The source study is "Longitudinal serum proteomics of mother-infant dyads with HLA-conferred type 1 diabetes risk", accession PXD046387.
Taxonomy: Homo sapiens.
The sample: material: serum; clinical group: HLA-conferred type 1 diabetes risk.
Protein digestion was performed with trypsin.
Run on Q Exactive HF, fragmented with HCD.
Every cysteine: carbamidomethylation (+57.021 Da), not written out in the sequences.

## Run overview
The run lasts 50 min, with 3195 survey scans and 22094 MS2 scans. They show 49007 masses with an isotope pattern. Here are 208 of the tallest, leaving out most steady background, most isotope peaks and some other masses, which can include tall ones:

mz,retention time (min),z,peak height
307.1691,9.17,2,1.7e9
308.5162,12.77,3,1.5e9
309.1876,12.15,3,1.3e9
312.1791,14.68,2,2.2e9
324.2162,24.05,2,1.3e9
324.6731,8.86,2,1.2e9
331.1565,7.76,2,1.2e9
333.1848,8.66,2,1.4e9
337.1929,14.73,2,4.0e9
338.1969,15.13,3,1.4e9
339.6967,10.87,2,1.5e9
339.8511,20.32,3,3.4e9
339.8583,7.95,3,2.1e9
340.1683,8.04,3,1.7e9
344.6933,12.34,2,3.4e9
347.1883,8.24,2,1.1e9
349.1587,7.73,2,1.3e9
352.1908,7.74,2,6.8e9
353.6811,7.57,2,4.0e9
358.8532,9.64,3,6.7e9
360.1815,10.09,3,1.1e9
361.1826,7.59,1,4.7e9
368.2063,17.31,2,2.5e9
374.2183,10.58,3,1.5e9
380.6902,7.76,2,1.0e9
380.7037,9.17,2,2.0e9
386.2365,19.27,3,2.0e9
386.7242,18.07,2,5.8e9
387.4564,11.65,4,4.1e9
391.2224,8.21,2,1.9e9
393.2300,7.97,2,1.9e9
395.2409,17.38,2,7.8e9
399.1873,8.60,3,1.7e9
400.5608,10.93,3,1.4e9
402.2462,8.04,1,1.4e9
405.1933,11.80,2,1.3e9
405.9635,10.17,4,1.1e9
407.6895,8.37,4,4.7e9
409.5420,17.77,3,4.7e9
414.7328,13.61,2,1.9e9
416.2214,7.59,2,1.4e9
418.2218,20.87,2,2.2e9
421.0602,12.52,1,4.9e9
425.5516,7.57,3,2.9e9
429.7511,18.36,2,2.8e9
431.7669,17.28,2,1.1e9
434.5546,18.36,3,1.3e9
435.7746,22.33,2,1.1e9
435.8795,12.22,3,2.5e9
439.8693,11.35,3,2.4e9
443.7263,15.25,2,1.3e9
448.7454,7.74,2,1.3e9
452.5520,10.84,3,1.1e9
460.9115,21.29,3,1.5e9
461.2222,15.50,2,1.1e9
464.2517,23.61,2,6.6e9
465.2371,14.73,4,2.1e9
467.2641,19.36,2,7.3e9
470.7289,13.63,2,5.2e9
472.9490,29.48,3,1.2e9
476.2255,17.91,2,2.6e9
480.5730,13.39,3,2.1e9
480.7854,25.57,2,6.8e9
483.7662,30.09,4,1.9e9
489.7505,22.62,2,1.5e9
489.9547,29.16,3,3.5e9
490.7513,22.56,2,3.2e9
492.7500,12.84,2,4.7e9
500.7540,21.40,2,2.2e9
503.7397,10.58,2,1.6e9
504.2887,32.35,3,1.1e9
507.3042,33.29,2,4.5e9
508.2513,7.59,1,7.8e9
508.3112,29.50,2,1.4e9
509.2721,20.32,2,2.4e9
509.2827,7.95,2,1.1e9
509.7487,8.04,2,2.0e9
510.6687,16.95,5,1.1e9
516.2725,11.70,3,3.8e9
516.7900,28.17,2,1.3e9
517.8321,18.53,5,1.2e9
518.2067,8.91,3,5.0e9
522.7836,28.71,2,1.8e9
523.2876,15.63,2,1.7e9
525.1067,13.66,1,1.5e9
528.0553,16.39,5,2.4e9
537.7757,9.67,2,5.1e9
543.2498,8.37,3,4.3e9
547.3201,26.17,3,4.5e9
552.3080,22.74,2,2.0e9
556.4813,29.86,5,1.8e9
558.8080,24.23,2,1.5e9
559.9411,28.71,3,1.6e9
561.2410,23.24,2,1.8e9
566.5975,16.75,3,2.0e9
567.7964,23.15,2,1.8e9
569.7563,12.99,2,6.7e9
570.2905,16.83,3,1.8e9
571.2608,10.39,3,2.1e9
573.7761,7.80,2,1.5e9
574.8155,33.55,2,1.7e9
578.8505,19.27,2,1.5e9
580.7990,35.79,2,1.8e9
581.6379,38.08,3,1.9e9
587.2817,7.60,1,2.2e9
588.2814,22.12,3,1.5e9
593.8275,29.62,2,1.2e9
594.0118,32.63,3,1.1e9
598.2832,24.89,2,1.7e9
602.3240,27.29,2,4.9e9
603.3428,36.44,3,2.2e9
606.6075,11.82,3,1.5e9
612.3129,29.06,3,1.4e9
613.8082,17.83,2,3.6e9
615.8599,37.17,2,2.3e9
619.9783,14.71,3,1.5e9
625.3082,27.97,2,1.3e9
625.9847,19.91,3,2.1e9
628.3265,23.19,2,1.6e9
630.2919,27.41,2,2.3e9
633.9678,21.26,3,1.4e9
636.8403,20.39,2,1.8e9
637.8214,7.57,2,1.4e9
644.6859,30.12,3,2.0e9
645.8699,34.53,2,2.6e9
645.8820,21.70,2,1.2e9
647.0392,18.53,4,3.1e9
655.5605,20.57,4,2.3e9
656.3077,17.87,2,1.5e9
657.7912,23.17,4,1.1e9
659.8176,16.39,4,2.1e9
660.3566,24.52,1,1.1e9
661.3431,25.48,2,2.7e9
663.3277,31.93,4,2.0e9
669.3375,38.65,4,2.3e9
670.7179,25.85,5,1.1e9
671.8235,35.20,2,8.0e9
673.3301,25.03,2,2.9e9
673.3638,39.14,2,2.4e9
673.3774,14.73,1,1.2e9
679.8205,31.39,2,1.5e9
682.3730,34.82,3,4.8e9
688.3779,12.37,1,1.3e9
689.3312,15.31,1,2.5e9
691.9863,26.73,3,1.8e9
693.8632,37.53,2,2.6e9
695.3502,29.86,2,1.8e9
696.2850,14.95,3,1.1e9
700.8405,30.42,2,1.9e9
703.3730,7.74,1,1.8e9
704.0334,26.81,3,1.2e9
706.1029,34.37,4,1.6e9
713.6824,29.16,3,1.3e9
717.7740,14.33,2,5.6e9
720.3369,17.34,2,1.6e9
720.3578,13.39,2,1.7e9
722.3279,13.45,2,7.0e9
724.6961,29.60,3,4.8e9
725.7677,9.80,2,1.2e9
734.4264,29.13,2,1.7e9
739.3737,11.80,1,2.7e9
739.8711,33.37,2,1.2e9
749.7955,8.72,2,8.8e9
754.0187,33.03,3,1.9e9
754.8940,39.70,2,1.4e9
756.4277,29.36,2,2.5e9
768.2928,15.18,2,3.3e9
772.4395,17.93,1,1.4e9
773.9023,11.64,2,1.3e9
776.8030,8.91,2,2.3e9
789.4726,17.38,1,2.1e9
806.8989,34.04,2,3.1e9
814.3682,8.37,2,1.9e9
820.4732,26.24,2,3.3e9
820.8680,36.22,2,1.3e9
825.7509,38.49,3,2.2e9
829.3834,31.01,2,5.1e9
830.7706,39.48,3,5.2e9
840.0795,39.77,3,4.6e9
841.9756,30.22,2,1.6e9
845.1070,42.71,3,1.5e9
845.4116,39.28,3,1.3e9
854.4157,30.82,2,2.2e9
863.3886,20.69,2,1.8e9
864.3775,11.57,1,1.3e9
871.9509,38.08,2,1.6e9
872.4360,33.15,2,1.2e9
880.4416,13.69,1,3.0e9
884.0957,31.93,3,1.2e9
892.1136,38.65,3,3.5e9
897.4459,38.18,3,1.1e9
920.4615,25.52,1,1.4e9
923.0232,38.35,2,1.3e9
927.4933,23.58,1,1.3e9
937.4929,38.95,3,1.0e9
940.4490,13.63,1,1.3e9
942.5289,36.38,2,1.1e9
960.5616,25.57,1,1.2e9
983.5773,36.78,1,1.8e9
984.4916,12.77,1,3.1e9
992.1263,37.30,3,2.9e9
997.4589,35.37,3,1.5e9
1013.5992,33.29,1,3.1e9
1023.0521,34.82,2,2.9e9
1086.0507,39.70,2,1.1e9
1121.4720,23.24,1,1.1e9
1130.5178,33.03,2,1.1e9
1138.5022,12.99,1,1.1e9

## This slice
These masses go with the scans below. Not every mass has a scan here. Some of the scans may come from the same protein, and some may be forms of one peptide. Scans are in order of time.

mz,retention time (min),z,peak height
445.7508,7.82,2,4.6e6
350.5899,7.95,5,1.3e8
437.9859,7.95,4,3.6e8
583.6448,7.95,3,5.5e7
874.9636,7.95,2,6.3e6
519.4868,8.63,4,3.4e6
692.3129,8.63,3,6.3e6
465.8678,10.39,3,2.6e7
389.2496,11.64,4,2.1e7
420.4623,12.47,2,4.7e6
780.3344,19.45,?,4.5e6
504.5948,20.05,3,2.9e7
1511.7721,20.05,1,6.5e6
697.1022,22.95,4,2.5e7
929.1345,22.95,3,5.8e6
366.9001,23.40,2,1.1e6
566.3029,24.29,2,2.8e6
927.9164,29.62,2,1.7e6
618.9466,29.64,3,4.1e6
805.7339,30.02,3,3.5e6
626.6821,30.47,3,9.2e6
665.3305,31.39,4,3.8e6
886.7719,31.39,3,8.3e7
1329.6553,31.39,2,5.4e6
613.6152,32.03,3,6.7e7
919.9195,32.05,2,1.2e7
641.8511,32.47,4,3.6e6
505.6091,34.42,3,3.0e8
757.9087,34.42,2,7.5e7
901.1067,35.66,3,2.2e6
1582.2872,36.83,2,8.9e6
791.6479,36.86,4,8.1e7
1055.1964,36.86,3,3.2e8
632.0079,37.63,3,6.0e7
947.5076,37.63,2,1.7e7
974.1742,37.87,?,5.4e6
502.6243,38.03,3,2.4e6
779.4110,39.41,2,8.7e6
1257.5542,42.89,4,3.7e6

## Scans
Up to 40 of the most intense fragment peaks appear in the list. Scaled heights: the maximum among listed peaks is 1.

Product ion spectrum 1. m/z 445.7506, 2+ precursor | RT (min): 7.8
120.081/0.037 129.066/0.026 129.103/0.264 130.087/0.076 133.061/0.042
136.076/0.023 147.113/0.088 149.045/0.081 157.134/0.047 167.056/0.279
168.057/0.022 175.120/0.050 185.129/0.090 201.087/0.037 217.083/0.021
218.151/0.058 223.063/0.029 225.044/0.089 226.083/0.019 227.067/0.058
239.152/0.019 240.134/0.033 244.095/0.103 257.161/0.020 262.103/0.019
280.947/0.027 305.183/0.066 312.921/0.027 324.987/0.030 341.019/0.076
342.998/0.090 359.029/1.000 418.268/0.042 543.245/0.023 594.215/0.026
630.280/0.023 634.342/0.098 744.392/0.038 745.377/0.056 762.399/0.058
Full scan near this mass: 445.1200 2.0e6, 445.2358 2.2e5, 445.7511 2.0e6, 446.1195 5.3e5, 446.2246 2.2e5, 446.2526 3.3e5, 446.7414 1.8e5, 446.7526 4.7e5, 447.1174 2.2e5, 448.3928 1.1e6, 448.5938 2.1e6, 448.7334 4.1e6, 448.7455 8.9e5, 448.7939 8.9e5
Leading candidate: KQSELSAK (very high, 99%)
Protein: Apolipoprotein C-I (APOC1, P02654)
Annotation:
- 129.10: y1-18
- 130.09: y1-17
- 147.11: y1
- 218.15: y2
- 239.15: b2-18
- 240.13: b2-17
- 257.16: b2
- 305.18: y3
- 418.27: y4
- 634.34: y6
- 744.39: b7
- 745.38: y7-17
- 762.40: y7

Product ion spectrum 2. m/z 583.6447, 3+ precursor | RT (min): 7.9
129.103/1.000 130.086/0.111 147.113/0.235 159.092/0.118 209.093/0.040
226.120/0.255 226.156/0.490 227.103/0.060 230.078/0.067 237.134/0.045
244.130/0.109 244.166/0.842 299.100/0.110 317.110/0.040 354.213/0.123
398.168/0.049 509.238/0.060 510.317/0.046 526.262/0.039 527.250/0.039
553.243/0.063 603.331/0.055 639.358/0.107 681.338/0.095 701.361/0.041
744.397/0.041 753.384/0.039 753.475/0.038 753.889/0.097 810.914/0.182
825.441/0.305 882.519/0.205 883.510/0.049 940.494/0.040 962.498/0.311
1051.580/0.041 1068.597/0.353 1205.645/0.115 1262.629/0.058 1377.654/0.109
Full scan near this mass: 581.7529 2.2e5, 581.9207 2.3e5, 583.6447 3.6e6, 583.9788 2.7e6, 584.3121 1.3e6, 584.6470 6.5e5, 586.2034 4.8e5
Leading candidate: KDNSVHWERPQKPK (very high, 99%)
Protein: Alpha-2-macroglobulin (A2M, P01023)
Annotation:
- 129.10: y1-18
- 130.09: y1-17
- 147.11: y1
- 159.09: Imm-W
- 226.12: b2-18
- 226.16: y2-18
- 227.10: b2-17
- 230.08: internal-DN
- 237.13: internal-VH
- 244.13: b2
- 244.17: y2
- 299.10: internal-DNS-18
- 317.11: internal-DNS
- 354.21: internal-PQK
- 510.32: internal-RPQK
- 526.26: b5-18
- 527.25: b5-17
- 603.33: y9^2
- 681.34: b6
- 744.40: y12-18^2
- 753.38: b12^2
- 753.48: y6
- 810.91: y13^2
- 882.52: y7
- 1051.58: y8-17
- 1068.60: y8
- 1205.65: y9
- 1377.65: b11

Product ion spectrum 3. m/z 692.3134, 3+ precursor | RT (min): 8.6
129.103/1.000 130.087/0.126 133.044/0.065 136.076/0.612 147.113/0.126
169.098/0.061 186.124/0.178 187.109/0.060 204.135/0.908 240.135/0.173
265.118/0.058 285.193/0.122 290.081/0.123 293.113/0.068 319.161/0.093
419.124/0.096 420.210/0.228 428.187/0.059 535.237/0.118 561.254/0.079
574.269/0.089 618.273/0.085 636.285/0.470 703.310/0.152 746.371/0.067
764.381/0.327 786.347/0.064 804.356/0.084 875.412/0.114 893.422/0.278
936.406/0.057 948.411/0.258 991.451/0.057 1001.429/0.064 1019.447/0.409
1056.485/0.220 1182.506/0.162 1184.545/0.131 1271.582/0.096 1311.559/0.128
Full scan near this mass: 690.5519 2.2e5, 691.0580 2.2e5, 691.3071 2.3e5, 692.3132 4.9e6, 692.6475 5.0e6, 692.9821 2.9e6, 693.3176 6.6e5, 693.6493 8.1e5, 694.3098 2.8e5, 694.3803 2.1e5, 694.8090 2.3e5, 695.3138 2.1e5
Leading candidate: KGVCEETSGAYEKTDTDGK (very high, 99%)
Protein: Protein AMBP (AMBP, P02760)
Annotation:
- 129.10: y1-18
- 130.09: y1-17
- 133.04: Imm-C(cam)
- 136.08: Imm-Y
- 147.11: y1
- 169.10: b2-17
- 186.12: b2
- 187.11: y2-17
- 204.14: y2
- 265.12: internal-YE-28
- 285.19: b3
- 290.08: internal-CE
- 293.11: internal-YE
- 319.16: y3
- 419.12: internal-CEE
- 420.21: y4
- 535.24: y5
- 574.27: b5
- 618.27: y6-18
- 636.29: y6
- 703.31: b6
- 746.37: y7-18
- 764.38: y7
- 786.35: b7-18
- 804.36: b7
- 875.41: y8-18
- 893.42: y8
- 936.41: b17^2
- 948.41: b9
- 991.45: a10
- 1001.43: b10-18
- 1019.45: b10
- 1056.49: y9
- 1182.51: b11
- 1184.55: y11
- 1271.58: y12
- 1311.56: b12

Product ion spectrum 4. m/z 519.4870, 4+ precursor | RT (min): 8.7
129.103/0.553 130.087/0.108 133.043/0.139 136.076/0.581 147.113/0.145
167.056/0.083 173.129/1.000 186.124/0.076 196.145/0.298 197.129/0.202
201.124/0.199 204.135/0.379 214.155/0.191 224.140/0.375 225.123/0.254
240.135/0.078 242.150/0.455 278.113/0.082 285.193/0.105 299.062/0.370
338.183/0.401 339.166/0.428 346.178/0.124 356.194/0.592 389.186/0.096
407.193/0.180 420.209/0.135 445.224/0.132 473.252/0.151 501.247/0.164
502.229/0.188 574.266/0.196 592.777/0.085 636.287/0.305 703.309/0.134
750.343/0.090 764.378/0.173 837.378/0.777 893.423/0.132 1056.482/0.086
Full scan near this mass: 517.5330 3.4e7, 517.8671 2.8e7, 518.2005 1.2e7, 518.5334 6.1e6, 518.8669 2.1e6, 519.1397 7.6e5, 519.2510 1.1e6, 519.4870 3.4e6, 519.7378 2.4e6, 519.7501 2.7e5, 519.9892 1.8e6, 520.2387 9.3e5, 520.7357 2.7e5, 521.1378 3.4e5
The same neutral mass as scan 3, in a different charge state and at about the same time. The peaks in common include that scan's b6, y1, y2, y4, y6, y7, y8 and y9.
Leading candidate: KGVCEETSGAYEKTDTDGK (very high, 99%)
Protein: Protein AMBP (AMBP, P02760)
Annotation:
- 129.10: y1-18
- 130.09: y1-17
- 133.04: Imm-C(cam)
- 136.08: Imm-Y
- 147.11: y1
- 186.12: b2
- 204.14: y2
- 285.19: b3
- 420.21: y4
- 445.22: b4
- 574.27: b5
- 592.78: y11^2
- 636.29: y6
- 703.31: b6
- 764.38: y7
- 893.42: y8
- 1056.48: y9

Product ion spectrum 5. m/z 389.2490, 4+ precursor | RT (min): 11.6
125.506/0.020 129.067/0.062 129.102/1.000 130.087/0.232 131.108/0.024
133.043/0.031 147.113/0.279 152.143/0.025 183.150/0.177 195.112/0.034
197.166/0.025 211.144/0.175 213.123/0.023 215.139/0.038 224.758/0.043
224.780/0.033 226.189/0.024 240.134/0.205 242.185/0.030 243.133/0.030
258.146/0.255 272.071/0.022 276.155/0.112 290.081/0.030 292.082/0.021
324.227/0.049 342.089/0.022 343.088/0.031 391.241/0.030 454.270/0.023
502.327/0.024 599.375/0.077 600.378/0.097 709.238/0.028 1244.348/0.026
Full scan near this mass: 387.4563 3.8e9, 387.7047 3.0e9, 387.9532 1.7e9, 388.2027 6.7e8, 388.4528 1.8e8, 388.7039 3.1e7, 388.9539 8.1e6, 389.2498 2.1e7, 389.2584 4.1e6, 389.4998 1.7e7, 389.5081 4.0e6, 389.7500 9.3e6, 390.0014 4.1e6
Leading candidate: no reliable match

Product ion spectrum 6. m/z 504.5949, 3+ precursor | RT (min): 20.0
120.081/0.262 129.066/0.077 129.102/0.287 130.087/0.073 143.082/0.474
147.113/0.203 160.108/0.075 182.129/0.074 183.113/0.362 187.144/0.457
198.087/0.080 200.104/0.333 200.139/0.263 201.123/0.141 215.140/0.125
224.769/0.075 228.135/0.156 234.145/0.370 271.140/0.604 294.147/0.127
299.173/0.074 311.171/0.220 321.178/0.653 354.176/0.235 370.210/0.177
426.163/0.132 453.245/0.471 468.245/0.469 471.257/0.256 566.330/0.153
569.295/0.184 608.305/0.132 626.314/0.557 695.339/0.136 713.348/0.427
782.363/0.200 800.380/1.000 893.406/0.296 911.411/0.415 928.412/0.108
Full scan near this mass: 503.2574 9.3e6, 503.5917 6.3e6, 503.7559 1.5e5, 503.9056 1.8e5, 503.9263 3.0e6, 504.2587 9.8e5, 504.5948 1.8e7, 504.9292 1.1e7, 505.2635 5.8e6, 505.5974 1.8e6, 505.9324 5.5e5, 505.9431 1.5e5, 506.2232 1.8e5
Leading candidate: AAQVTIQSSGTFSSK (very high, 99%)
Protein: Alpha-2-macroglobulin (A2M, P01023)
Annotation:
- 120.08: Imm-F
- 129.10: y1-18
- 130.09: y1-17
- 143.08: b2
- 147.11: y1
- 183.11: internal-VT-18
- 187.14: internal-TI-28
- 200.10: internal-AQ
- 200.14: internal-QV-28
- 201.12: internal-VT
- 215.14: internal-TI
- 228.14: internal-QV
- 234.15: y2
- 271.14: b3
- 299.17: internal-AQV
- 321.18: y3
- 370.21: b4
- 453.25: b5-18
- 468.25: y4
- 471.26: b5
- 566.33: b6-18
- 569.30: y5
- 608.31: y6-18
- 626.31: y6
- 695.34: y7-18
- 713.35: y7
- 782.36: y8-18
- 800.38: y8
- 911.41: y9-17

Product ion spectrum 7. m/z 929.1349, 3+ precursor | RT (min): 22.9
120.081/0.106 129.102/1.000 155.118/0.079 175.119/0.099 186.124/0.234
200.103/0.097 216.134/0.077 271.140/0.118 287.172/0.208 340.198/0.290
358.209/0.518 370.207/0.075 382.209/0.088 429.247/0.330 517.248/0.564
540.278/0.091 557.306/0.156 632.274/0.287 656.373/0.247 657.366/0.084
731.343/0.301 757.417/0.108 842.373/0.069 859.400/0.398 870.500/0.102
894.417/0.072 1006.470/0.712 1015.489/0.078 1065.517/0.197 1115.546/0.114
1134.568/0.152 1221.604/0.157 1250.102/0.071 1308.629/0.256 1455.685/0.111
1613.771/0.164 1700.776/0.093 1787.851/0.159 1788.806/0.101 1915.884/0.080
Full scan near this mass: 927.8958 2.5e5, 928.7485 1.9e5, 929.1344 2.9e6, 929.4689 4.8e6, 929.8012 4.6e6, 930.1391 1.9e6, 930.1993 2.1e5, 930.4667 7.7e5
Leading candidate: TGKAAQVTIQSSGTFSSKFQVDNNNR (very high, 99%)
Protein: Alpha-2-macroglobulin (A2M, P01023)
Annotation:
- 120.08: Imm-F
- 175.12: y1
- 186.12: internal-GK
- 200.10: internal-AQ
- 216.13: internal-SK
- 271.14: internal-AAQ
- 287.17: b3
- 340.20: b4-18
- 358.21: b4
- 370.21: b8-18^2
- 429.25: b5
- 517.25: y4
- 540.28: b6-17
- 557.31: b6
- 632.27: y5
- 656.37: b7
- 731.34: y6
- 757.42: b8
- 842.37: y7-17
- 859.40: y7
- 870.50: b9
- 894.42: y16^2
- 1006.47: y8
- 1065.52: y19^2
- 1134.57: y9
- 1221.60: y10
- 1250.10: y23^2
- 1308.63: y11
- 1455.69: y12
- 1613.77: y14
- 1700.78: y15
- 1787.85: y16
- 1915.88: y17

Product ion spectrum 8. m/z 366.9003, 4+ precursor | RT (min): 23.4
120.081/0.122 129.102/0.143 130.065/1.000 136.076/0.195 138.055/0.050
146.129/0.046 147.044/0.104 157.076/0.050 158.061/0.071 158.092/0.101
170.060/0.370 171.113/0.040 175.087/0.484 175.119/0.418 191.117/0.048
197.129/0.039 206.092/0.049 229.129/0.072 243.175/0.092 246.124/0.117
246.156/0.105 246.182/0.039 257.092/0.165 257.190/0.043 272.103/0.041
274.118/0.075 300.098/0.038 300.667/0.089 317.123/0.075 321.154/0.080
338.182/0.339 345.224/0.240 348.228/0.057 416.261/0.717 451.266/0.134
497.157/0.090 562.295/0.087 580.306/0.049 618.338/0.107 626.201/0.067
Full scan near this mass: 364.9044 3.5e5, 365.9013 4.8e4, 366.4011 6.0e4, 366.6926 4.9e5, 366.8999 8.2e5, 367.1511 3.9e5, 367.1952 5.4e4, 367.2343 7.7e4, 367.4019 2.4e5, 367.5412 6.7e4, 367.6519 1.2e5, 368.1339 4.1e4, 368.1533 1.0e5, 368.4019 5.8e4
Leading candidate: KWQEEMELYR and an iron(III) ion in place of three protons (+52.911 Da), position not fixed by the fragments (high, 90%)
Protein: Apolipoprotein A-I (APOA1, P02647)
Annotation:
- 136.08: Imm-Y
- 158.09: b2^2
- 175.12: y1
- 321.15: y2-17
- 338.18: y2
- 451.27: y3
- 562.30: y4-18
- 580.31: y4

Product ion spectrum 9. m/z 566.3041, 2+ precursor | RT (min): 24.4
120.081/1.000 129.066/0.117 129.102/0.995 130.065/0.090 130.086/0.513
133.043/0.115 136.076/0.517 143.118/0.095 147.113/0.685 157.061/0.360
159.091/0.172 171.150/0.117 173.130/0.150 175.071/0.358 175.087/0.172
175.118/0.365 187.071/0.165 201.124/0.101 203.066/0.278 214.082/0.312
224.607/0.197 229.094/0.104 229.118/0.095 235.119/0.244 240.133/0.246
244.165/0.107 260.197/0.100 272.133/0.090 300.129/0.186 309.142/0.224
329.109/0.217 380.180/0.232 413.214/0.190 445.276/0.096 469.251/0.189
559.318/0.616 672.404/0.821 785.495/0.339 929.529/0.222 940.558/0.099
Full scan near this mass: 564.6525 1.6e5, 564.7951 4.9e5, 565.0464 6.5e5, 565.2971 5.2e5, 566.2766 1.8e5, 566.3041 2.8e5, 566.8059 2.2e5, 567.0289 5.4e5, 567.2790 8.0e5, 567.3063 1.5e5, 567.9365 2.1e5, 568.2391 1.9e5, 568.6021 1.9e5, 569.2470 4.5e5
Leading candidate: SSGS[Formyl]LLNNAIK (low, 55%); or S[Formyl]SGSLLNNAIK (very low, 15%); or SS[Formyl]GSLLNNAIK (very low, 15%); or [Formyl]-SSGSLLNNAIK (very low, 5%)
Protein: Alpha-2-macroglobulin (A2M, P01023) (or a close relative)
Annotation (top candidate):
- 129.10: y1-18
- 130.09: y1-17
- 147.11: y1
- 157.06: b2-18
- 175.07: b2
- 214.08: b3-18
- 260.20: y2
- 300.13: internal-NNA
- 329.11: b4-18
- 413.21: internal-LNNA
- 445.28: y4
- 559.32: y5
- 672.40: y6
- 785.50: y7

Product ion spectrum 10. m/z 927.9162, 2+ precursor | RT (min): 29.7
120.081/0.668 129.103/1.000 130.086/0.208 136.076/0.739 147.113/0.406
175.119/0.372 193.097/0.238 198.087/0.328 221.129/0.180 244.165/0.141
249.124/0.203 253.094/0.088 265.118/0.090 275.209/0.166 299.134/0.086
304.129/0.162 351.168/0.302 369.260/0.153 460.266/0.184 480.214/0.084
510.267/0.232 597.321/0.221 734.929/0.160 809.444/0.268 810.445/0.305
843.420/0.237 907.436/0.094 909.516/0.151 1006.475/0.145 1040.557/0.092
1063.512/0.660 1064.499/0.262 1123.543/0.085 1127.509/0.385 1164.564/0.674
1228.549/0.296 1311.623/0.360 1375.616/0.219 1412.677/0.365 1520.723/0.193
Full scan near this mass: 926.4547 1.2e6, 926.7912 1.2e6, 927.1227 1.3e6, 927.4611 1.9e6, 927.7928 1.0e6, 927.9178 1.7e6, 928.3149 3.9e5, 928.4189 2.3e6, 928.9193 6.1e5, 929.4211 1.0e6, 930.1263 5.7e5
Leading candidate: ASGYTFTGYYM[Oxidation]HWVR (very high, 99%)
Protein: Immunoglobulin heavy variable 1-2 (IGHV1-2, P23083)
Annotation:
- 120.08: Imm-F
- 136.08: Imm-Y
- 175.12: y1
- 198.09: b3-18
- 460.27: y3
- 480.21: b5
- 597.32: y4
- 843.42: y6-64
- 907.44: y6
- 1063.51: y8-64
- 1127.51: y8
- 1164.56: y9-64
- 1228.55: y9
- 1311.62: y10-64
- 1375.62: y10
- 1412.68: y11-64

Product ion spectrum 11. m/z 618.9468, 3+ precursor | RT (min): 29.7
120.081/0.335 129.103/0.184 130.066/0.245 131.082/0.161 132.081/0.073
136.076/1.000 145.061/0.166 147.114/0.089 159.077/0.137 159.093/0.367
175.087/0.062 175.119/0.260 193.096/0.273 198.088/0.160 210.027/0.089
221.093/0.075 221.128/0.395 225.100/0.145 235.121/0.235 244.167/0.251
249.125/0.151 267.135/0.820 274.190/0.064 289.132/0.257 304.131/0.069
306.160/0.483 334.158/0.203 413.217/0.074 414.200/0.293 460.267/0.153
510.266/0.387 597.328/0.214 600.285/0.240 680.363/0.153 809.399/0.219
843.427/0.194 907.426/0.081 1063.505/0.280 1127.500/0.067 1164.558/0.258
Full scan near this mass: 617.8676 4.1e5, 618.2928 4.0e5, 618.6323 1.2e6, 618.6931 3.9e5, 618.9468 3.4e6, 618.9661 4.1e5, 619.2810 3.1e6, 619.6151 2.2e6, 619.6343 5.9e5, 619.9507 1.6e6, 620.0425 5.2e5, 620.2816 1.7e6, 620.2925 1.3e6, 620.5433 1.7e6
The same neutral mass as scan 10, at another charge and at about the same time. Shared peaks include that scan's y1, y3, y4, y6 and y8.
Leading candidate: ASGYTFTGYYM[Oxidation]HWVR (very high, 99%)
Protein: Immunoglobulin heavy variable 1-2 (IGHV1-2, P23083)
Annotation:
- 120.08: Imm-F
- 131.08: a2
- 136.08: Imm-Y
- 159.08: b2
- 159.09: Imm-W
- 175.12: y1
- 198.09: b3-18
- 274.19: y2
- 460.27: y3
- 597.33: y4
- 680.36: y5-64
- 843.43: y6-64
- 907.43: y6
- 1127.50: y8
- 1164.56: y9-64

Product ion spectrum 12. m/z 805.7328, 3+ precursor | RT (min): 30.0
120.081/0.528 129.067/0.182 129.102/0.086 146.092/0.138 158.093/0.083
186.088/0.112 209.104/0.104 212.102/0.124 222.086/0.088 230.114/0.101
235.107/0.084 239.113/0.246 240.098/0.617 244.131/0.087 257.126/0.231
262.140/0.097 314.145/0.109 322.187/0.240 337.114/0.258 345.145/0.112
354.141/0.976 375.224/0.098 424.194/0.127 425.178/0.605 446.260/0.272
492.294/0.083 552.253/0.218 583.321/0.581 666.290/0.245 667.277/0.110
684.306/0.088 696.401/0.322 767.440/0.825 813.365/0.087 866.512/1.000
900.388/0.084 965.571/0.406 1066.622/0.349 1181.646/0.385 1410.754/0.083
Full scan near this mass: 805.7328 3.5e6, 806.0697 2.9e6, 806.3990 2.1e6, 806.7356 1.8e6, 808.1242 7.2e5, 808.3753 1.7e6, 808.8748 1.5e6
Leading candidate: QQNAQGGFSSTQDTVVALHALS[Formyl]K (high, 90%)
Protein: Alpha-2-macroglobulin (A2M, P01023)
Annotation:
- 120.08: Imm-F
- 129.10: y1-18
- 158.09: internal-NA-28
- 186.09: internal-NA
- 209.10: internal-HA
- 212.10: internal-TQ-18
- 230.11: internal-TQ
- 235.11: internal-FS
- 239.11: b2-18
- 240.10: b2-17
- 244.13: y2-18
- 257.13: b2
- 262.14: y2
- 314.15: internal-QNA
- 322.19: internal-ALH
- 354.14: b3-17
- 375.22: y3
- 424.19: b4-18
- 425.18: b4-17
- 446.26: y4
- 552.25: b5-18
- 583.32: y5
- 666.29: b7-18
- 667.28: b7-17
- 684.31: b7
- 696.40: y6
- 767.44: y7
- 813.37: b8-18
- 866.51: y8
- 900.39: b9-18
- 965.57: y9
- 1066.62: y10
- 1181.65: y11
- 1410.75: y13

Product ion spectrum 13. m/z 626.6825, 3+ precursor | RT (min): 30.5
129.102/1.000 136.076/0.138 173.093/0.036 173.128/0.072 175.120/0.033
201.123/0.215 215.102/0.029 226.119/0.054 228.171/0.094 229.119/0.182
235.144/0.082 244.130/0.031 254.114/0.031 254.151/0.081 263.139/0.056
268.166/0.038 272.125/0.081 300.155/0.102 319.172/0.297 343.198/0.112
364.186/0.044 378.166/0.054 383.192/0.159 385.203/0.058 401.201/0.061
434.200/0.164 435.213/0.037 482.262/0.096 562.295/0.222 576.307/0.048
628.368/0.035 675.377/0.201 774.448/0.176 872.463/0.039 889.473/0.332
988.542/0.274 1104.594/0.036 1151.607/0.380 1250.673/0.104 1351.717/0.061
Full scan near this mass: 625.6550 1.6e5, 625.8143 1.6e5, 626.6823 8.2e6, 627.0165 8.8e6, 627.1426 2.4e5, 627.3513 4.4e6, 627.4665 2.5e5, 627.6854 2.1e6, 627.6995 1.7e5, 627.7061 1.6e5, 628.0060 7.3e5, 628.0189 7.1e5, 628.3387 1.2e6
Leading candidate: VKDLATVYVDVLKDSGR (very high, 99%)
Protein: Apolipoprotein A-I (APOA1, P02647)
Annotation:
- 136.08: Imm-Y
- 173.09: internal-AT
- 173.13: internal-TV-28
- 175.12: y1
- 201.12: internal-TV
- 215.10: internal-VD
- 228.17: b2
- 229.12: internal-DL
- 235.14: internal-VY-28
- 244.13: internal-KD
- 263.14: internal-VY
- 300.16: internal-DLA
- 319.17: y3
- 343.20: b3
- 364.19: internal-TVY
- 378.17: internal-YVD
- 401.20: internal-DLAT
- 434.20: y4
- 562.30: y5
- 576.31: y10^2
- 628.37: b6
- 675.38: y6
- 774.45: y7
- 889.47: y8
- 988.54: y9
- 1104.59: b10
- 1151.61: y10
- 1250.67: y11
- 1351.72: y12

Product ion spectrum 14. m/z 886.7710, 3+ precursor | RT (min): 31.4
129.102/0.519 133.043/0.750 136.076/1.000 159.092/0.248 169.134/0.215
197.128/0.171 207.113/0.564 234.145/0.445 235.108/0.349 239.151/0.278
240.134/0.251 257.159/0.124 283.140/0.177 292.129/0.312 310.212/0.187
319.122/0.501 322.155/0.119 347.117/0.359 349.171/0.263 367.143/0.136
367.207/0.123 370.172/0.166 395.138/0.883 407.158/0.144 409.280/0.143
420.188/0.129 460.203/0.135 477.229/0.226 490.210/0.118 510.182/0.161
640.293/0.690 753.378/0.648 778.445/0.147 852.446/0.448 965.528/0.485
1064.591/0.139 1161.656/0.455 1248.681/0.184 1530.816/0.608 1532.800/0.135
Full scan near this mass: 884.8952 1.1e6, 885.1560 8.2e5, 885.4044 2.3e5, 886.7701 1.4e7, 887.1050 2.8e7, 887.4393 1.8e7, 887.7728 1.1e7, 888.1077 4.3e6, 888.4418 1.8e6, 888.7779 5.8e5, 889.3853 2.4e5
Leading candidate: YACWYQQKPGQSPVLVIYQDSK (very high, 99%)
Protein: Immunoglobulin lambda variable 3-1 (IGLV3-1, P01715)
Annotation:
- 129.10: y1-18
- 133.04: Imm-C(cam)
- 136.08: Imm-Y
- 159.09: Imm-W
- 169.13: internal-PV-28
- 197.13: internal-PV
- 207.11: a2
- 234.15: y2
- 235.11: b2
- 257.16: internal-QK
- 283.14: internal-PGQ
- 292.13: internal-YQ
- 310.21: internal-PVL
- 319.12: internal-CW-28
- 347.12: internal-CW
- 349.17: y3
- 367.14: a3
- 370.17: internal-PGQS
- 395.14: b3
- 407.16: internal-YQD
- 409.28: internal-PVLV
- 420.19: internal-YQQ
- 460.20: y4-17
- 477.23: y4
- 510.18: internal-CWY
- 640.29: y5
- 753.38: y6
- 852.45: y7
- 965.53: y8
- 1064.59: y9
- 1161.66: y10
- 1248.68: y11
- 1530.82: y14

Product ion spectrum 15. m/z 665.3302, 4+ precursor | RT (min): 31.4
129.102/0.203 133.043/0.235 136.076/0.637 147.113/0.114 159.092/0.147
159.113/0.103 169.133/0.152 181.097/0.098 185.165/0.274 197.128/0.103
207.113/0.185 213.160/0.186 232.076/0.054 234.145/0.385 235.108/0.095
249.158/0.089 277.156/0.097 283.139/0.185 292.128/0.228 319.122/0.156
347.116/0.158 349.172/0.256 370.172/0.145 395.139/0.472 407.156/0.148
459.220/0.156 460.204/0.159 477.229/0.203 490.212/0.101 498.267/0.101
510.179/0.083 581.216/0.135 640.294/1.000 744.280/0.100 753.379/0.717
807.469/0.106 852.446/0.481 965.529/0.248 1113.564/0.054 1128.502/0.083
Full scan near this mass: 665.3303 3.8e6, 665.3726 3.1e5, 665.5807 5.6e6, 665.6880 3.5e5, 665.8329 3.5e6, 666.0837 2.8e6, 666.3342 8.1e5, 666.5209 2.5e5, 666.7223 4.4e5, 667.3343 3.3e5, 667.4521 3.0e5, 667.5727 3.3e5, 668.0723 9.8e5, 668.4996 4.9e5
Same neutral mass as scan 14, at another charge and at about the same time. Shared peaks include that scan's b3, y2, y3, y4, y5, y6, y7 and y8.
Leading candidate: YACWYQQKPGQSPVLVIYQDSK (very high, 99%)
Protein: Immunoglobulin lambda variable 3-1 (IGLV3-1, P01715)
Annotation:
- 129.10: y1-18
- 133.04: Imm-C(cam)
- 136.08: Imm-Y
- 147.11: y1
- 159.09: Imm-W
- 169.13: internal-PV-28
- 185.17: internal-VL-28
- 197.13: internal-PV
- 207.11: a2
- 213.16: internal-VL
- 232.08: internal-AC
- 234.15: y2
- 235.11: b2
- 249.16: internal-IY-28
- 277.16: internal-IY
- 283.14: internal-PGQ
- 292.13: internal-YQ
- 319.12: internal-CW-28
- 347.12: internal-CW
- 349.17: y3
- 370.17: internal-PGQS
- 395.14: b3
- 407.16: internal-YQD
- 459.22: y4-18
- 460.20: y4-17
- 477.23: y4
- 510.18: internal-CWY
- 581.22: b4
- 640.29: y5
- 744.28: b5
- 753.38: y6
- 852.45: y7
- 965.53: y8
- 1128.50: b8

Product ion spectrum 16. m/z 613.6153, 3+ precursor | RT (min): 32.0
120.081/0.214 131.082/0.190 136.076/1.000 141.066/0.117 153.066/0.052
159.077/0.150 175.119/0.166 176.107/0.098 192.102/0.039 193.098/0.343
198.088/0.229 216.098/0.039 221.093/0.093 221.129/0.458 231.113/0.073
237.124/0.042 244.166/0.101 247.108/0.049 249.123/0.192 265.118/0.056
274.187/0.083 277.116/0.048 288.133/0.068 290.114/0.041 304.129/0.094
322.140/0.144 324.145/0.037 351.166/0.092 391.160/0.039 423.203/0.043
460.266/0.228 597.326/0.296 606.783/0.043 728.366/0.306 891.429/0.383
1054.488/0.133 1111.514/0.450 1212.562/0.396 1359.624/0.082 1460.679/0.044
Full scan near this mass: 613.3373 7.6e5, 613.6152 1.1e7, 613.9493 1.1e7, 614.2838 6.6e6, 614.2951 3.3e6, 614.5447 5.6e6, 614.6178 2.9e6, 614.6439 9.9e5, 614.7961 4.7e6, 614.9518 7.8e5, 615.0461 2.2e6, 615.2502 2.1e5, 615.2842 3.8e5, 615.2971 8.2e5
Against scan 10, the neutral mass is about 15.99 Da lighter. Shared peaks include scan 10's y1, y3 and y4. Moved by the same mass: scan 10's y6 to 891.43, y8 to 1111.51, y9 to 1212.56, y10 to 1359.62.
Leading candidate: ASGYTFTGYYMHWVR (very high, 99%)
Protein: Immunoglobulin heavy variable 1-2 (IGHV1-2, P23083)
Annotation:
- 120.08: Imm-F
- 131.08: a2
- 136.08: Imm-Y
- 141.07: b2-18
- 159.08: b2
- 175.12: y1
- 193.10: internal-GY-28
- 198.09: b3-18
- 216.10: b3
- 221.09: internal-GY
- 221.13: internal-TF-28
- 231.11: internal-TF-18
- 237.12: internal-YT-28
- 247.11: internal-YT-18
- 249.12: internal-TF
- 265.12: internal-YT
- 274.19: y2
- 304.13: internal-GYT-18
- 322.14: internal-GYT
- 324.15: internal-HW
- 460.27: y3
- 597.33: y4
- 606.78: y9^2
- 728.37: y5
- 891.43: y6
- 1054.49: y7
- 1111.51: y8
- 1212.56: y9
- 1359.62: y10
- 1460.68: y11

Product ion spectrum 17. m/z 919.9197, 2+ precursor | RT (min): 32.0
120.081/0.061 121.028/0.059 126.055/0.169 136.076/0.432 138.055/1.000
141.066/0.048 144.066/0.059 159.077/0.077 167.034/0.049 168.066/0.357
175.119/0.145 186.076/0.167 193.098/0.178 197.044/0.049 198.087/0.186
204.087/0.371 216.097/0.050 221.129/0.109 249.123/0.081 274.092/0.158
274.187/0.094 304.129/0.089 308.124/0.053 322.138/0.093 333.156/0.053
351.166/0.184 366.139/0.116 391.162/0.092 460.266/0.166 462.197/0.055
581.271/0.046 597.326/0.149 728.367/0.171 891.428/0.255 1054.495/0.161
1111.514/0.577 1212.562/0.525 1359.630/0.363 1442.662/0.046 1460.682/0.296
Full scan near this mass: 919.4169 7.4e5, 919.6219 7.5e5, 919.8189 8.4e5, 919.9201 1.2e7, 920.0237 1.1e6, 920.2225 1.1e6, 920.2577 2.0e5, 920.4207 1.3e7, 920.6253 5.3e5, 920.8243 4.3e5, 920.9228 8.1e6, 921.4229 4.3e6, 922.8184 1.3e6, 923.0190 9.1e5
The same neutral mass as scan 16, in a different charge state and at about the same time. The peaks in common include that scan's y4, y5, y6, y7, y8, y9, y10 and y11.
Leading candidate: ASGYTFTGYYMHWVR (very high, 99%)
Protein: Immunoglobulin heavy variable 1-2 (IGHV1-2, P23083)
Annotation:
- 120.08: Imm-F
- 136.08: Imm-Y
- 141.07: b2-18
- 159.08: b2
- 175.12: y1
- 198.09: b3-18
- 216.10: b3
- 221.13: internal-TF-28
- 249.12: internal-TF
- 274.19: y2
- 304.13: internal-GYT-18
- 308.12: internal-SGY
- 322.14: internal-GYT
- 460.27: y3
- 462.20: b5-18
- 597.33: y4
- 728.37: y5
- 891.43: y6
- 1054.50: y7
- 1111.51: y8
- 1212.56: y9
- 1359.63: y10
- 1442.66: y11-18
- 1460.68: y11

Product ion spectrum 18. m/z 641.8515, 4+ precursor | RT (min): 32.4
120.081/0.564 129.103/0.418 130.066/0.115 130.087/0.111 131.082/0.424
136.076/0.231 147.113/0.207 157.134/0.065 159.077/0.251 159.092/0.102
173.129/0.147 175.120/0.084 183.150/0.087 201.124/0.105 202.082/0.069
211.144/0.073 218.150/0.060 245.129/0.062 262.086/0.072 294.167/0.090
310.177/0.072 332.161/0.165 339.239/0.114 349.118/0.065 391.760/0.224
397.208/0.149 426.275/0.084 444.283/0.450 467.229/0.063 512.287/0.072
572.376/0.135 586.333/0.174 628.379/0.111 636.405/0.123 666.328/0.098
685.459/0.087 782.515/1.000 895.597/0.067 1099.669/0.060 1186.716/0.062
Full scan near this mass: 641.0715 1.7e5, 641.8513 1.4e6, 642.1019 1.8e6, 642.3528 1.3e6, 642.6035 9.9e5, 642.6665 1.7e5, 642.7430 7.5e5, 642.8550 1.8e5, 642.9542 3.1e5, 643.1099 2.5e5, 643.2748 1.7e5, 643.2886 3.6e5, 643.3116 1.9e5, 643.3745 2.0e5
Leading candidate: SASNM[Oxidation]AIVDVKM[Oxidation]VSGFIPLKPTVK (high, 90%)
Protein: Alpha-2-macroglobulin (A2M, P01023)
Annotation:
- 120.08: Imm-F
- 129.10: y1-18
- 130.09: y1-17
- 131.08: a2
- 147.11: y1
- 159.08: b2
- 173.13: internal-TV-28
- 183.15: internal-IP-28
- 201.12: internal-TV
- 202.08: internal-SN
- 211.14: internal-IP
- 262.09: internal-NM[Oxidation]
- 332.16: internal-M[Oxidation]AI
- 339.24: internal-PLK
- 349.12: internal-SNM[Oxidation]
- 391.76: y7^2
- 426.28: y4-18
- 444.28: y4
- 572.38: y5
- 636.41: internal-PLKPTV
- 685.46: y6
- 782.52: y7
- 895.60: y8
- 1186.72: y11

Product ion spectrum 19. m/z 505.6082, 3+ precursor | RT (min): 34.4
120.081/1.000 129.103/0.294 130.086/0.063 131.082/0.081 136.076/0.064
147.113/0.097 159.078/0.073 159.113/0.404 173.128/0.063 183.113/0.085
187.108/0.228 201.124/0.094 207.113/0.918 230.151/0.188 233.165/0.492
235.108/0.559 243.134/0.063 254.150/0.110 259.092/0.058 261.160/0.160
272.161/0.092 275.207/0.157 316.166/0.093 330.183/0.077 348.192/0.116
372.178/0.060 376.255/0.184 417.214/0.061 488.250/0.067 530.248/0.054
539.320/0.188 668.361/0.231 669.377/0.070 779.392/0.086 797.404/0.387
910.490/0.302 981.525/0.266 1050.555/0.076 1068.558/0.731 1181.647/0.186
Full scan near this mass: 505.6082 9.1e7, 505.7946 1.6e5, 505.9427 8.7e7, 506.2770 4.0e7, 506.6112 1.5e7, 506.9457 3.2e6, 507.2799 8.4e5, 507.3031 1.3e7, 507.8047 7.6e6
Leading candidate: VSFLSALEEYTKK (very high, 99%)
Protein: Apolipoprotein A-I (APOA1, P02647)
Annotation:
- 120.08: Imm-F
- 129.10: y1-18
- 130.09: y1-17
- 131.08: internal-SA-28
- 136.08: Imm-Y
- 147.11: y1
- 159.08: internal-SA
- 159.11: a2
- 173.13: internal-LS-28
- 183.11: internal-LS-18
- 187.11: b2
- 201.12: internal-LS
- 207.11: internal-SF-28
- 230.15: internal-TK
- 235.11: internal-SF
- 243.13: internal-LE
- 254.15: internal-LSA-18
- 259.09: internal-EE
- 261.16: y4-18^2
- 272.16: internal-LSA
- 275.21: y2
- 316.17: b3-18
- 330.18: internal-SFL-18
- 348.19: internal-SFL
- 372.18: internal-LEE
- 376.26: y3
- 539.32: y4
- 668.36: y5
- 779.39: y6-18
- 797.40: y6
- 910.49: y7
- 981.53: y8
- 1050.56: y9-18
- 1068.56: y9
- 1181.65: y10

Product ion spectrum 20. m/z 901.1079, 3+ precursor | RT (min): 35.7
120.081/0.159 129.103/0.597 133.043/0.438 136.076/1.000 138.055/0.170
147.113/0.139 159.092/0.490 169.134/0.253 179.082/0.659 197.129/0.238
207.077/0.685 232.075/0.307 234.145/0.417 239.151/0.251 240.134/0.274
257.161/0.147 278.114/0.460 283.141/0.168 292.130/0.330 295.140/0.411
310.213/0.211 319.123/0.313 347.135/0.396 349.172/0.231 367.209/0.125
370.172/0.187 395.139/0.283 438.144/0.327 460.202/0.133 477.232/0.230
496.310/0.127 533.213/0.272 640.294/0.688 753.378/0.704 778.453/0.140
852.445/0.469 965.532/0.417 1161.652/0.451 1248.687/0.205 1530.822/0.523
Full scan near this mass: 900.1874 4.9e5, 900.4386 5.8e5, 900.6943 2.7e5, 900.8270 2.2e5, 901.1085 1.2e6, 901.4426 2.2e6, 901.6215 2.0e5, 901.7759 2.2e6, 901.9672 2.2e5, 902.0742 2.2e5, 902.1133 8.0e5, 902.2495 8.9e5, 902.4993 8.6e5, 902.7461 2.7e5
Against scan 15, this peptide measures about 43.01 Da heavier. Shared peaks include scan 15's y1, y2, y3, y4, y5, y6, y7 and y8. Moved by the same mass: scan 15's b2 to 278.11, b3 to 438.14.
Leading candidate: [Carbamyl]-YACWYQQKPGQSPVLVIYQDSK (high, 90%)
Protein: Immunoglobulin lambda variable 3-1 (IGLV3-1, P01715)
Annotation:
- 129.10: y1-18
- 133.04: Imm-C(cam)
- 136.08: Imm-Y
- 147.11: y1
- 159.09: Imm-W
- 169.13: internal-PV-28
- 179.08: a1
- 197.13: internal-PV
- 207.08: b1
- 232.08: internal-AC
- 234.15: y2
- 257.16: internal-QK
- 278.11: b2
- 283.14: internal-PGQ
- 292.13: internal-YQ
- 310.21: internal-PVL
- 349.17: y3
- 370.17: internal-PGQS
- 438.14: b3
- 460.20: y4-17
- 477.23: y4
- 640.29: y5
- 753.38: y6
- 852.45: y7
- 965.53: y8
- 1161.65: y10
- 1248.69: y11
- 1530.82: y14

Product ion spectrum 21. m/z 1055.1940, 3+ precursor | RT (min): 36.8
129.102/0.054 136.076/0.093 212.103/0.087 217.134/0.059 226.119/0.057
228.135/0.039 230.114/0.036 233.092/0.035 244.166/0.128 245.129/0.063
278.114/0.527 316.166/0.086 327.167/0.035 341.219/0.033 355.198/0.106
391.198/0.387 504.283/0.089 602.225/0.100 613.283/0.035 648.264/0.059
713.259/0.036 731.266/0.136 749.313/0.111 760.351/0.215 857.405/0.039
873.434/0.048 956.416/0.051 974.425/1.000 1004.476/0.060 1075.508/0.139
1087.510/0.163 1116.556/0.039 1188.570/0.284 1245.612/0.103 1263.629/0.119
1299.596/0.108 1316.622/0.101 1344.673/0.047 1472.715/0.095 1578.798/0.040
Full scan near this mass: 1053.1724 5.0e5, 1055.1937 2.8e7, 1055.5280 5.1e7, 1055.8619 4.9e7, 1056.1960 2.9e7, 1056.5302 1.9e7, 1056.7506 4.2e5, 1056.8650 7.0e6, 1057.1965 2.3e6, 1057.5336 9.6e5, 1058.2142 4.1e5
Leading candidate: YNILPEKEEFPFALGVQTLPQTCDEPK (very high, 99%)
Protein: Alpha-2-macroglobulin (A2M, P01023)
Annotation:
- 129.10: y1-18
- 136.08: Imm-Y
- 212.10: internal-QT-18
- 217.13: internal-FP-28
- 226.12: internal-PQ
- 228.14: internal-NI
- 230.11: internal-QT
- 244.17: y2
- 245.13: internal-FP
- 278.11: b2
- 316.17: internal-PFA
- 327.17: internal-PQT
- 341.22: internal-NIL
- 355.20: y3-18
- 391.20: b3
- 504.28: b4
- 602.23: internal-PQTCD
- 613.28: internal-PEKEE
- 648.26: y5
- 731.27: internal-PQTCDE
- 749.31: y6
- 760.35: internal-PEKEEF
- 956.42: y8-18
- 974.43: y8
- 1087.51: y9
- 1116.56: b9
- 1188.57: y10
- 1245.61: b10-18
- 1263.63: b10
- 1299.60: y11-17
- 1316.62: y11
- 1472.72: y13
- 1578.80: b13

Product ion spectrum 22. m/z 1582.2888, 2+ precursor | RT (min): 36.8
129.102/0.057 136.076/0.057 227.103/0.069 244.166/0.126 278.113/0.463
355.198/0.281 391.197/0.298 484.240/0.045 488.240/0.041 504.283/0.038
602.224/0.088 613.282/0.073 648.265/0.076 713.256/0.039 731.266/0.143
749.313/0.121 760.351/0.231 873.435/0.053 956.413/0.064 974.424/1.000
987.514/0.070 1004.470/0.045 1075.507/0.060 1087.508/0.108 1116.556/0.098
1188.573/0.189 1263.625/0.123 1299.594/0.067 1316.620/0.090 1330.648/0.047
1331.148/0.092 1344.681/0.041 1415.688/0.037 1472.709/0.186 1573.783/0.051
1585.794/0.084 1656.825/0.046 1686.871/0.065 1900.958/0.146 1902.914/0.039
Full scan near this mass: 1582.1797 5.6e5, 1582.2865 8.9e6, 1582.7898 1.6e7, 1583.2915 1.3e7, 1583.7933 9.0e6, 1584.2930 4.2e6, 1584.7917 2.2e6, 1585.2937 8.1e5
Same neutral mass as scan 21, at another charge and at about the same time. The peaks in common include scan 21's b10, y2, y5, y6, y8, y9, y11 and y13.
Leading candidate: YNILPEKEEFPFALGVQTLPQTCDEPK (very high, 99%)
Protein: Alpha-2-macroglobulin (A2M, P01023)
Annotation:
- 129.10: y1-18
- 136.08: Imm-Y
- 227.10: internal-PE
- 244.17: y2
- 278.11: b2
- 355.20: y3-18
- 391.20: b3
- 484.24: internal-PEKE
- 504.28: b4
- 602.22: internal-PQTCD
- 613.28: internal-PEKEE
- 648.27: y5
- 731.27: internal-PQTCDE
- 749.31: y6
- 760.35: internal-PEKEEF
- 956.41: y8-18
- 974.42: y8
- 987.51: b8
- 1087.51: y9
- 1116.56: b9
- 1263.63: b10
- 1299.59: y11-17
- 1316.62: y11
- 1330.65: y23^2
- 1331.15: y23^2+i
- 1415.69: y12
- 1472.71: y13
- 1573.78: parent-17^2
- 1585.79: y14
- 1656.83: y15
- 1900.96: y17

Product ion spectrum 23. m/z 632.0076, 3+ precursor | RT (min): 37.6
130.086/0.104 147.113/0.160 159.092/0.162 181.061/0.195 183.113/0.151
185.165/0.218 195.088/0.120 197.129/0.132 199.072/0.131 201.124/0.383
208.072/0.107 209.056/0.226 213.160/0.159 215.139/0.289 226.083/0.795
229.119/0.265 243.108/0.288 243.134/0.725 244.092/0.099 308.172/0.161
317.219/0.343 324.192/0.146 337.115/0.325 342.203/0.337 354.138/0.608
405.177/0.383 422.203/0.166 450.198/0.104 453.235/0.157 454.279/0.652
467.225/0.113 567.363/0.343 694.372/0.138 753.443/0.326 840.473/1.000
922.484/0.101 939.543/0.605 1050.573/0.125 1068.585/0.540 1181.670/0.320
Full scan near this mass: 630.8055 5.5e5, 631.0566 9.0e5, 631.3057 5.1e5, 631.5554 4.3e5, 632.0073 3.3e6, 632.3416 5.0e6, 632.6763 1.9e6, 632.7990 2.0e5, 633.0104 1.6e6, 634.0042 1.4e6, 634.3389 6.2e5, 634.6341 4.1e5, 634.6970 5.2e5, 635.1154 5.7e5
Leading candidate: ENQLEVLEVSWLHGLK (very high, 99%)
Protein: Leucine-rich alpha-2-glycoprotein (LRG1, P02750)
Annotation:
- 130.09: y1-17
- 147.11: y1
- 159.09: Imm-W
- 185.17: internal-VL-28
- 195.09: internal-HG
- 201.12: internal-EV-28
- 213.16: internal-VL
- 215.14: internal-LE-28
- 226.08: b2-18
- 229.12: internal-EV
- 243.11: internal-NQ
- 243.13: internal-LE
- 244.09: b2
- 308.17: internal-LHG
- 317.22: y3
- 324.19: internal-LEV-18
- 342.20: internal-LEV
- 354.14: b3-18
- 454.28: y4
- 467.23: b4-18
- 567.36: y5
- 753.44: y6
- 840.47: y7
- 939.54: y8
- 1050.57: y9-18
- 1068.59: y9
- 1181.67: y10

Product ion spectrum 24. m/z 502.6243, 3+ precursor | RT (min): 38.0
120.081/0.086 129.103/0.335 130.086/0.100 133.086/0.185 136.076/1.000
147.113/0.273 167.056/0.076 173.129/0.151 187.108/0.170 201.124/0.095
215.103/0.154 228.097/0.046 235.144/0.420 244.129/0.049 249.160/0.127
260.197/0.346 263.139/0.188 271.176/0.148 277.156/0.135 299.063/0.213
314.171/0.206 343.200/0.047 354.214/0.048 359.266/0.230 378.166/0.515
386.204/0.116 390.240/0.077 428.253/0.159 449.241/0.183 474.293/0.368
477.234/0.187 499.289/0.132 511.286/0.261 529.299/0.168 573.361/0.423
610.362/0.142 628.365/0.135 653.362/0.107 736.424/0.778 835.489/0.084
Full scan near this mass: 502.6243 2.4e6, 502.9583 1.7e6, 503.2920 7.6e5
Leading candidate: VK[Carbamyl]DLATVYVDVLK (low, 45%); or [Carbamyl]-VKDLATVYVDVLK (low, 40%)
Protein: Apolipoprotein A-I (APOA1, P02647)
Annotation (top candidate):
- 129.10: y1-18
- 130.09: y1-17
- 136.08: Imm-Y
- 147.11: y1
- 173.13: internal-TV-28
- 187.11: internal-VD-28
- 201.12: internal-TV
- 215.10: internal-VD
- 235.14: internal-VY-28
- 260.20: y2
- 263.14: internal-VY
- 271.18: b2
- 277.16: b5-17^2
- 314.17: internal-VDV
- 359.27: y3
- 378.17: internal-YVD
- 386.20: b3
- 474.29: y4
- 477.23: internal-VYVD
- 499.29: b4
- 573.36: y5
- 653.36: b6-18
- 736.42: y6
- 835.49: y7

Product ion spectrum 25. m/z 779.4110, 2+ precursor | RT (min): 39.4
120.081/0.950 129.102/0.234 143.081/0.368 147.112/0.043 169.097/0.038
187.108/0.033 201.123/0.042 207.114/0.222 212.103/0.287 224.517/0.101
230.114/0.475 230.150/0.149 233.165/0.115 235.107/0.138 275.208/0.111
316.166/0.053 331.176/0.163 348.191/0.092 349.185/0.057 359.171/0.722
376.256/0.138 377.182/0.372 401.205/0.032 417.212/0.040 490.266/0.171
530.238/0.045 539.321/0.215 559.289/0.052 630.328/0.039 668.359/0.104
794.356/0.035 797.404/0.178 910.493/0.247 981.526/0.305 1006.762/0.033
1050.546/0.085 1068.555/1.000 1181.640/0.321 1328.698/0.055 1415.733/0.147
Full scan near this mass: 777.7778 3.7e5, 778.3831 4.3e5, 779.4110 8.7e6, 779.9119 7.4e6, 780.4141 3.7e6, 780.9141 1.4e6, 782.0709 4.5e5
Against scan 19, the neutral mass is about 43.00 Da heavier. Shared peaks include that scan's y3, y4, y5, y6, y7, y8, y9 and y10. Shifted by that mass: scan 19's b2 to 230.11.
Leading candidate: [Carbamyl]-VSFLSALEEYTKK (high, 90%)
Protein: Apolipoprotein A-I (APOA1, P02647)
Annotation:
- 120.08: Imm-F
- 129.10: y1-18
- 143.08: b1
- 147.11: y1
- 201.12: internal-LS
- 207.11: internal-SF-28
- 212.10: b2-18
- 230.11: b2
- 230.15: internal-TK
- 235.11: internal-SF
- 275.21: y2
- 348.19: internal-SFL
- 349.19: a3
- 359.17: b3-18
- 376.26: y3
- 377.18: b3
- 401.21: internal-SALE
- 490.27: b4
- 539.32: y4
- 559.29: b5-18
- 630.33: b6-18
- 668.36: y5
- 797.40: y6
- 910.49: y7
- 981.53: y8
- 1050.55: y9-18
- 1068.56: y9
- 1181.64: y10
- 1328.70: y11
- 1415.73: y12

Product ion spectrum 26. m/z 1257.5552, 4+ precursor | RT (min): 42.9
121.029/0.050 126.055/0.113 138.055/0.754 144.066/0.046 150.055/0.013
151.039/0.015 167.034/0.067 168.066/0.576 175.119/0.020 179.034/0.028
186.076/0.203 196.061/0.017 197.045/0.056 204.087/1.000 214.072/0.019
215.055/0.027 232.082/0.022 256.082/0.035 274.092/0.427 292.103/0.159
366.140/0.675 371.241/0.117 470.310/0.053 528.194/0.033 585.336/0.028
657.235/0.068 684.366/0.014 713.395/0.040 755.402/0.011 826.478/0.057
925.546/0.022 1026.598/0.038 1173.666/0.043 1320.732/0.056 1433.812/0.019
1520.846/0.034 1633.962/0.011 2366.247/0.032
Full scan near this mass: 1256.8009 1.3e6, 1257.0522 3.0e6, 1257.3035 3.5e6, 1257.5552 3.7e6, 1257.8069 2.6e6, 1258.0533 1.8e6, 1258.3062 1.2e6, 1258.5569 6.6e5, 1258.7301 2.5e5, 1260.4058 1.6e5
Leading candidate: not identified

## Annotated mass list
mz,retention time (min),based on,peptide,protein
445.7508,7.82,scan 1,KQSELSAK,APOC1
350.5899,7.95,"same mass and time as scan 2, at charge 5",KDNSVHWERPQKPK,A2M
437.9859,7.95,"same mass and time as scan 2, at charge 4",KDNSVHWERPQKPK,A2M
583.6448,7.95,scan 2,KDNSVHWERPQKPK,A2M
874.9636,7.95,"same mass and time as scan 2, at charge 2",KDNSVHWERPQKPK,A2M
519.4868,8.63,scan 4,KGVCEETSGAYEKTDTDGK,AMBP
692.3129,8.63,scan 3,KGVCEETSGAYEKTDTDGK,AMBP
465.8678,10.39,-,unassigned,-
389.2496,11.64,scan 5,unassigned,-
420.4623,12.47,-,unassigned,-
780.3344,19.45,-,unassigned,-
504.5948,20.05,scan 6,AAQVTIQSSGTFSSK,A2M
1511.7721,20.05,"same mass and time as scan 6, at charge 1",AAQVTIQSSGTFSSK,A2M
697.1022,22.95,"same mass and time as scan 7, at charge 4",TGKAAQVTIQSSGTFSSKFQVDNNNR,A2M
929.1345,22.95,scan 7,TGKAAQVTIQSSGTFSSKFQVDNNNR,A2M
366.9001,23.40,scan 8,KWQEEMELYR + an iron(III) ion in place of three protons (+52.911 Da) (site open),APOA1
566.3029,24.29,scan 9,SSGS[Formyl]LLNNAIK (site uncertain),A2M (or a close relative)
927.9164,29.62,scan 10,ASGYTFTGYYM[Oxidation]HWVR,IGHV1-2
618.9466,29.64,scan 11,ASGYTFTGYYM[Oxidation]HWVR,IGHV1-2
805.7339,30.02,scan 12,QQNAQGGFSSTQDTVVALHALS[Formyl]K,A2M
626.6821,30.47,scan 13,VKDLATVYVDVLKDSGR,APOA1
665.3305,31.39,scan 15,YACWYQQKPGQSPVLVIYQDSK,IGLV3-1
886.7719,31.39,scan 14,YACWYQQKPGQSPVLVIYQDSK,IGLV3-1
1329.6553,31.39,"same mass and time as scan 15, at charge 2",YACWYQQKPGQSPVLVIYQDSK,IGLV3-1
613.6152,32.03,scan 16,ASGYTFTGYYMHWVR,IGHV1-2
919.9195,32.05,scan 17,ASGYTFTGYYMHWVR,IGHV1-2
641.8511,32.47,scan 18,SASNM[Oxidation]AIVDVKM[Oxidation]VSGFIPLKPTVK,A2M
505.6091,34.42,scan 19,VSFLSALEEYTKK,APOA1
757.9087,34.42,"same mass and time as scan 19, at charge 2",VSFLSALEEYTKK,APOA1
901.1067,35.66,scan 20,[Carbamyl]-YACWYQQKPGQSPVLVIYQDSK,IGLV3-1
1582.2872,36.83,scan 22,YNILPEKEEFPFALGVQTLPQTCDEPK,A2M
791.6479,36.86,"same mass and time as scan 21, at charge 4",YNILPEKEEFPFALGVQTLPQTCDEPK,A2M
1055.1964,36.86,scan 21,YNILPEKEEFPFALGVQTLPQTCDEPK,A2M
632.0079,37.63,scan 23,ENQLEVLEVSWLHGLK,LRG1
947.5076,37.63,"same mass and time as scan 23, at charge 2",ENQLEVLEVSWLHGLK,LRG1
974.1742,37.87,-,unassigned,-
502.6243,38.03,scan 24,VK[Carbamyl]DLATVYVDVLK (site uncertain),APOA1
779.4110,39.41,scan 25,[Carbamyl]-VSFLSALEEYTKK,APOA1
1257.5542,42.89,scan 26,unassigned,-

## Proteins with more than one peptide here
- Scans 2, 6, 7, 9, 12, 18, 21 and 22: 7 peptides of Alpha-2-macroglobulin (A2M, P01023). These scans cover residues 1082-1092, 1177-1190, 1241-1263, 1272-1297, 1330-1356 and 1374-1397 of its 1474 residues. 1 of the peptides could also come from a close relative.
- Scans 8, 13, 19, 24 and 25: 4 peptides of Apolipoprotein A-I (APOA1, P02647). These scans cover residues 35-51, 131-140 and 251-263 of its 267 residues.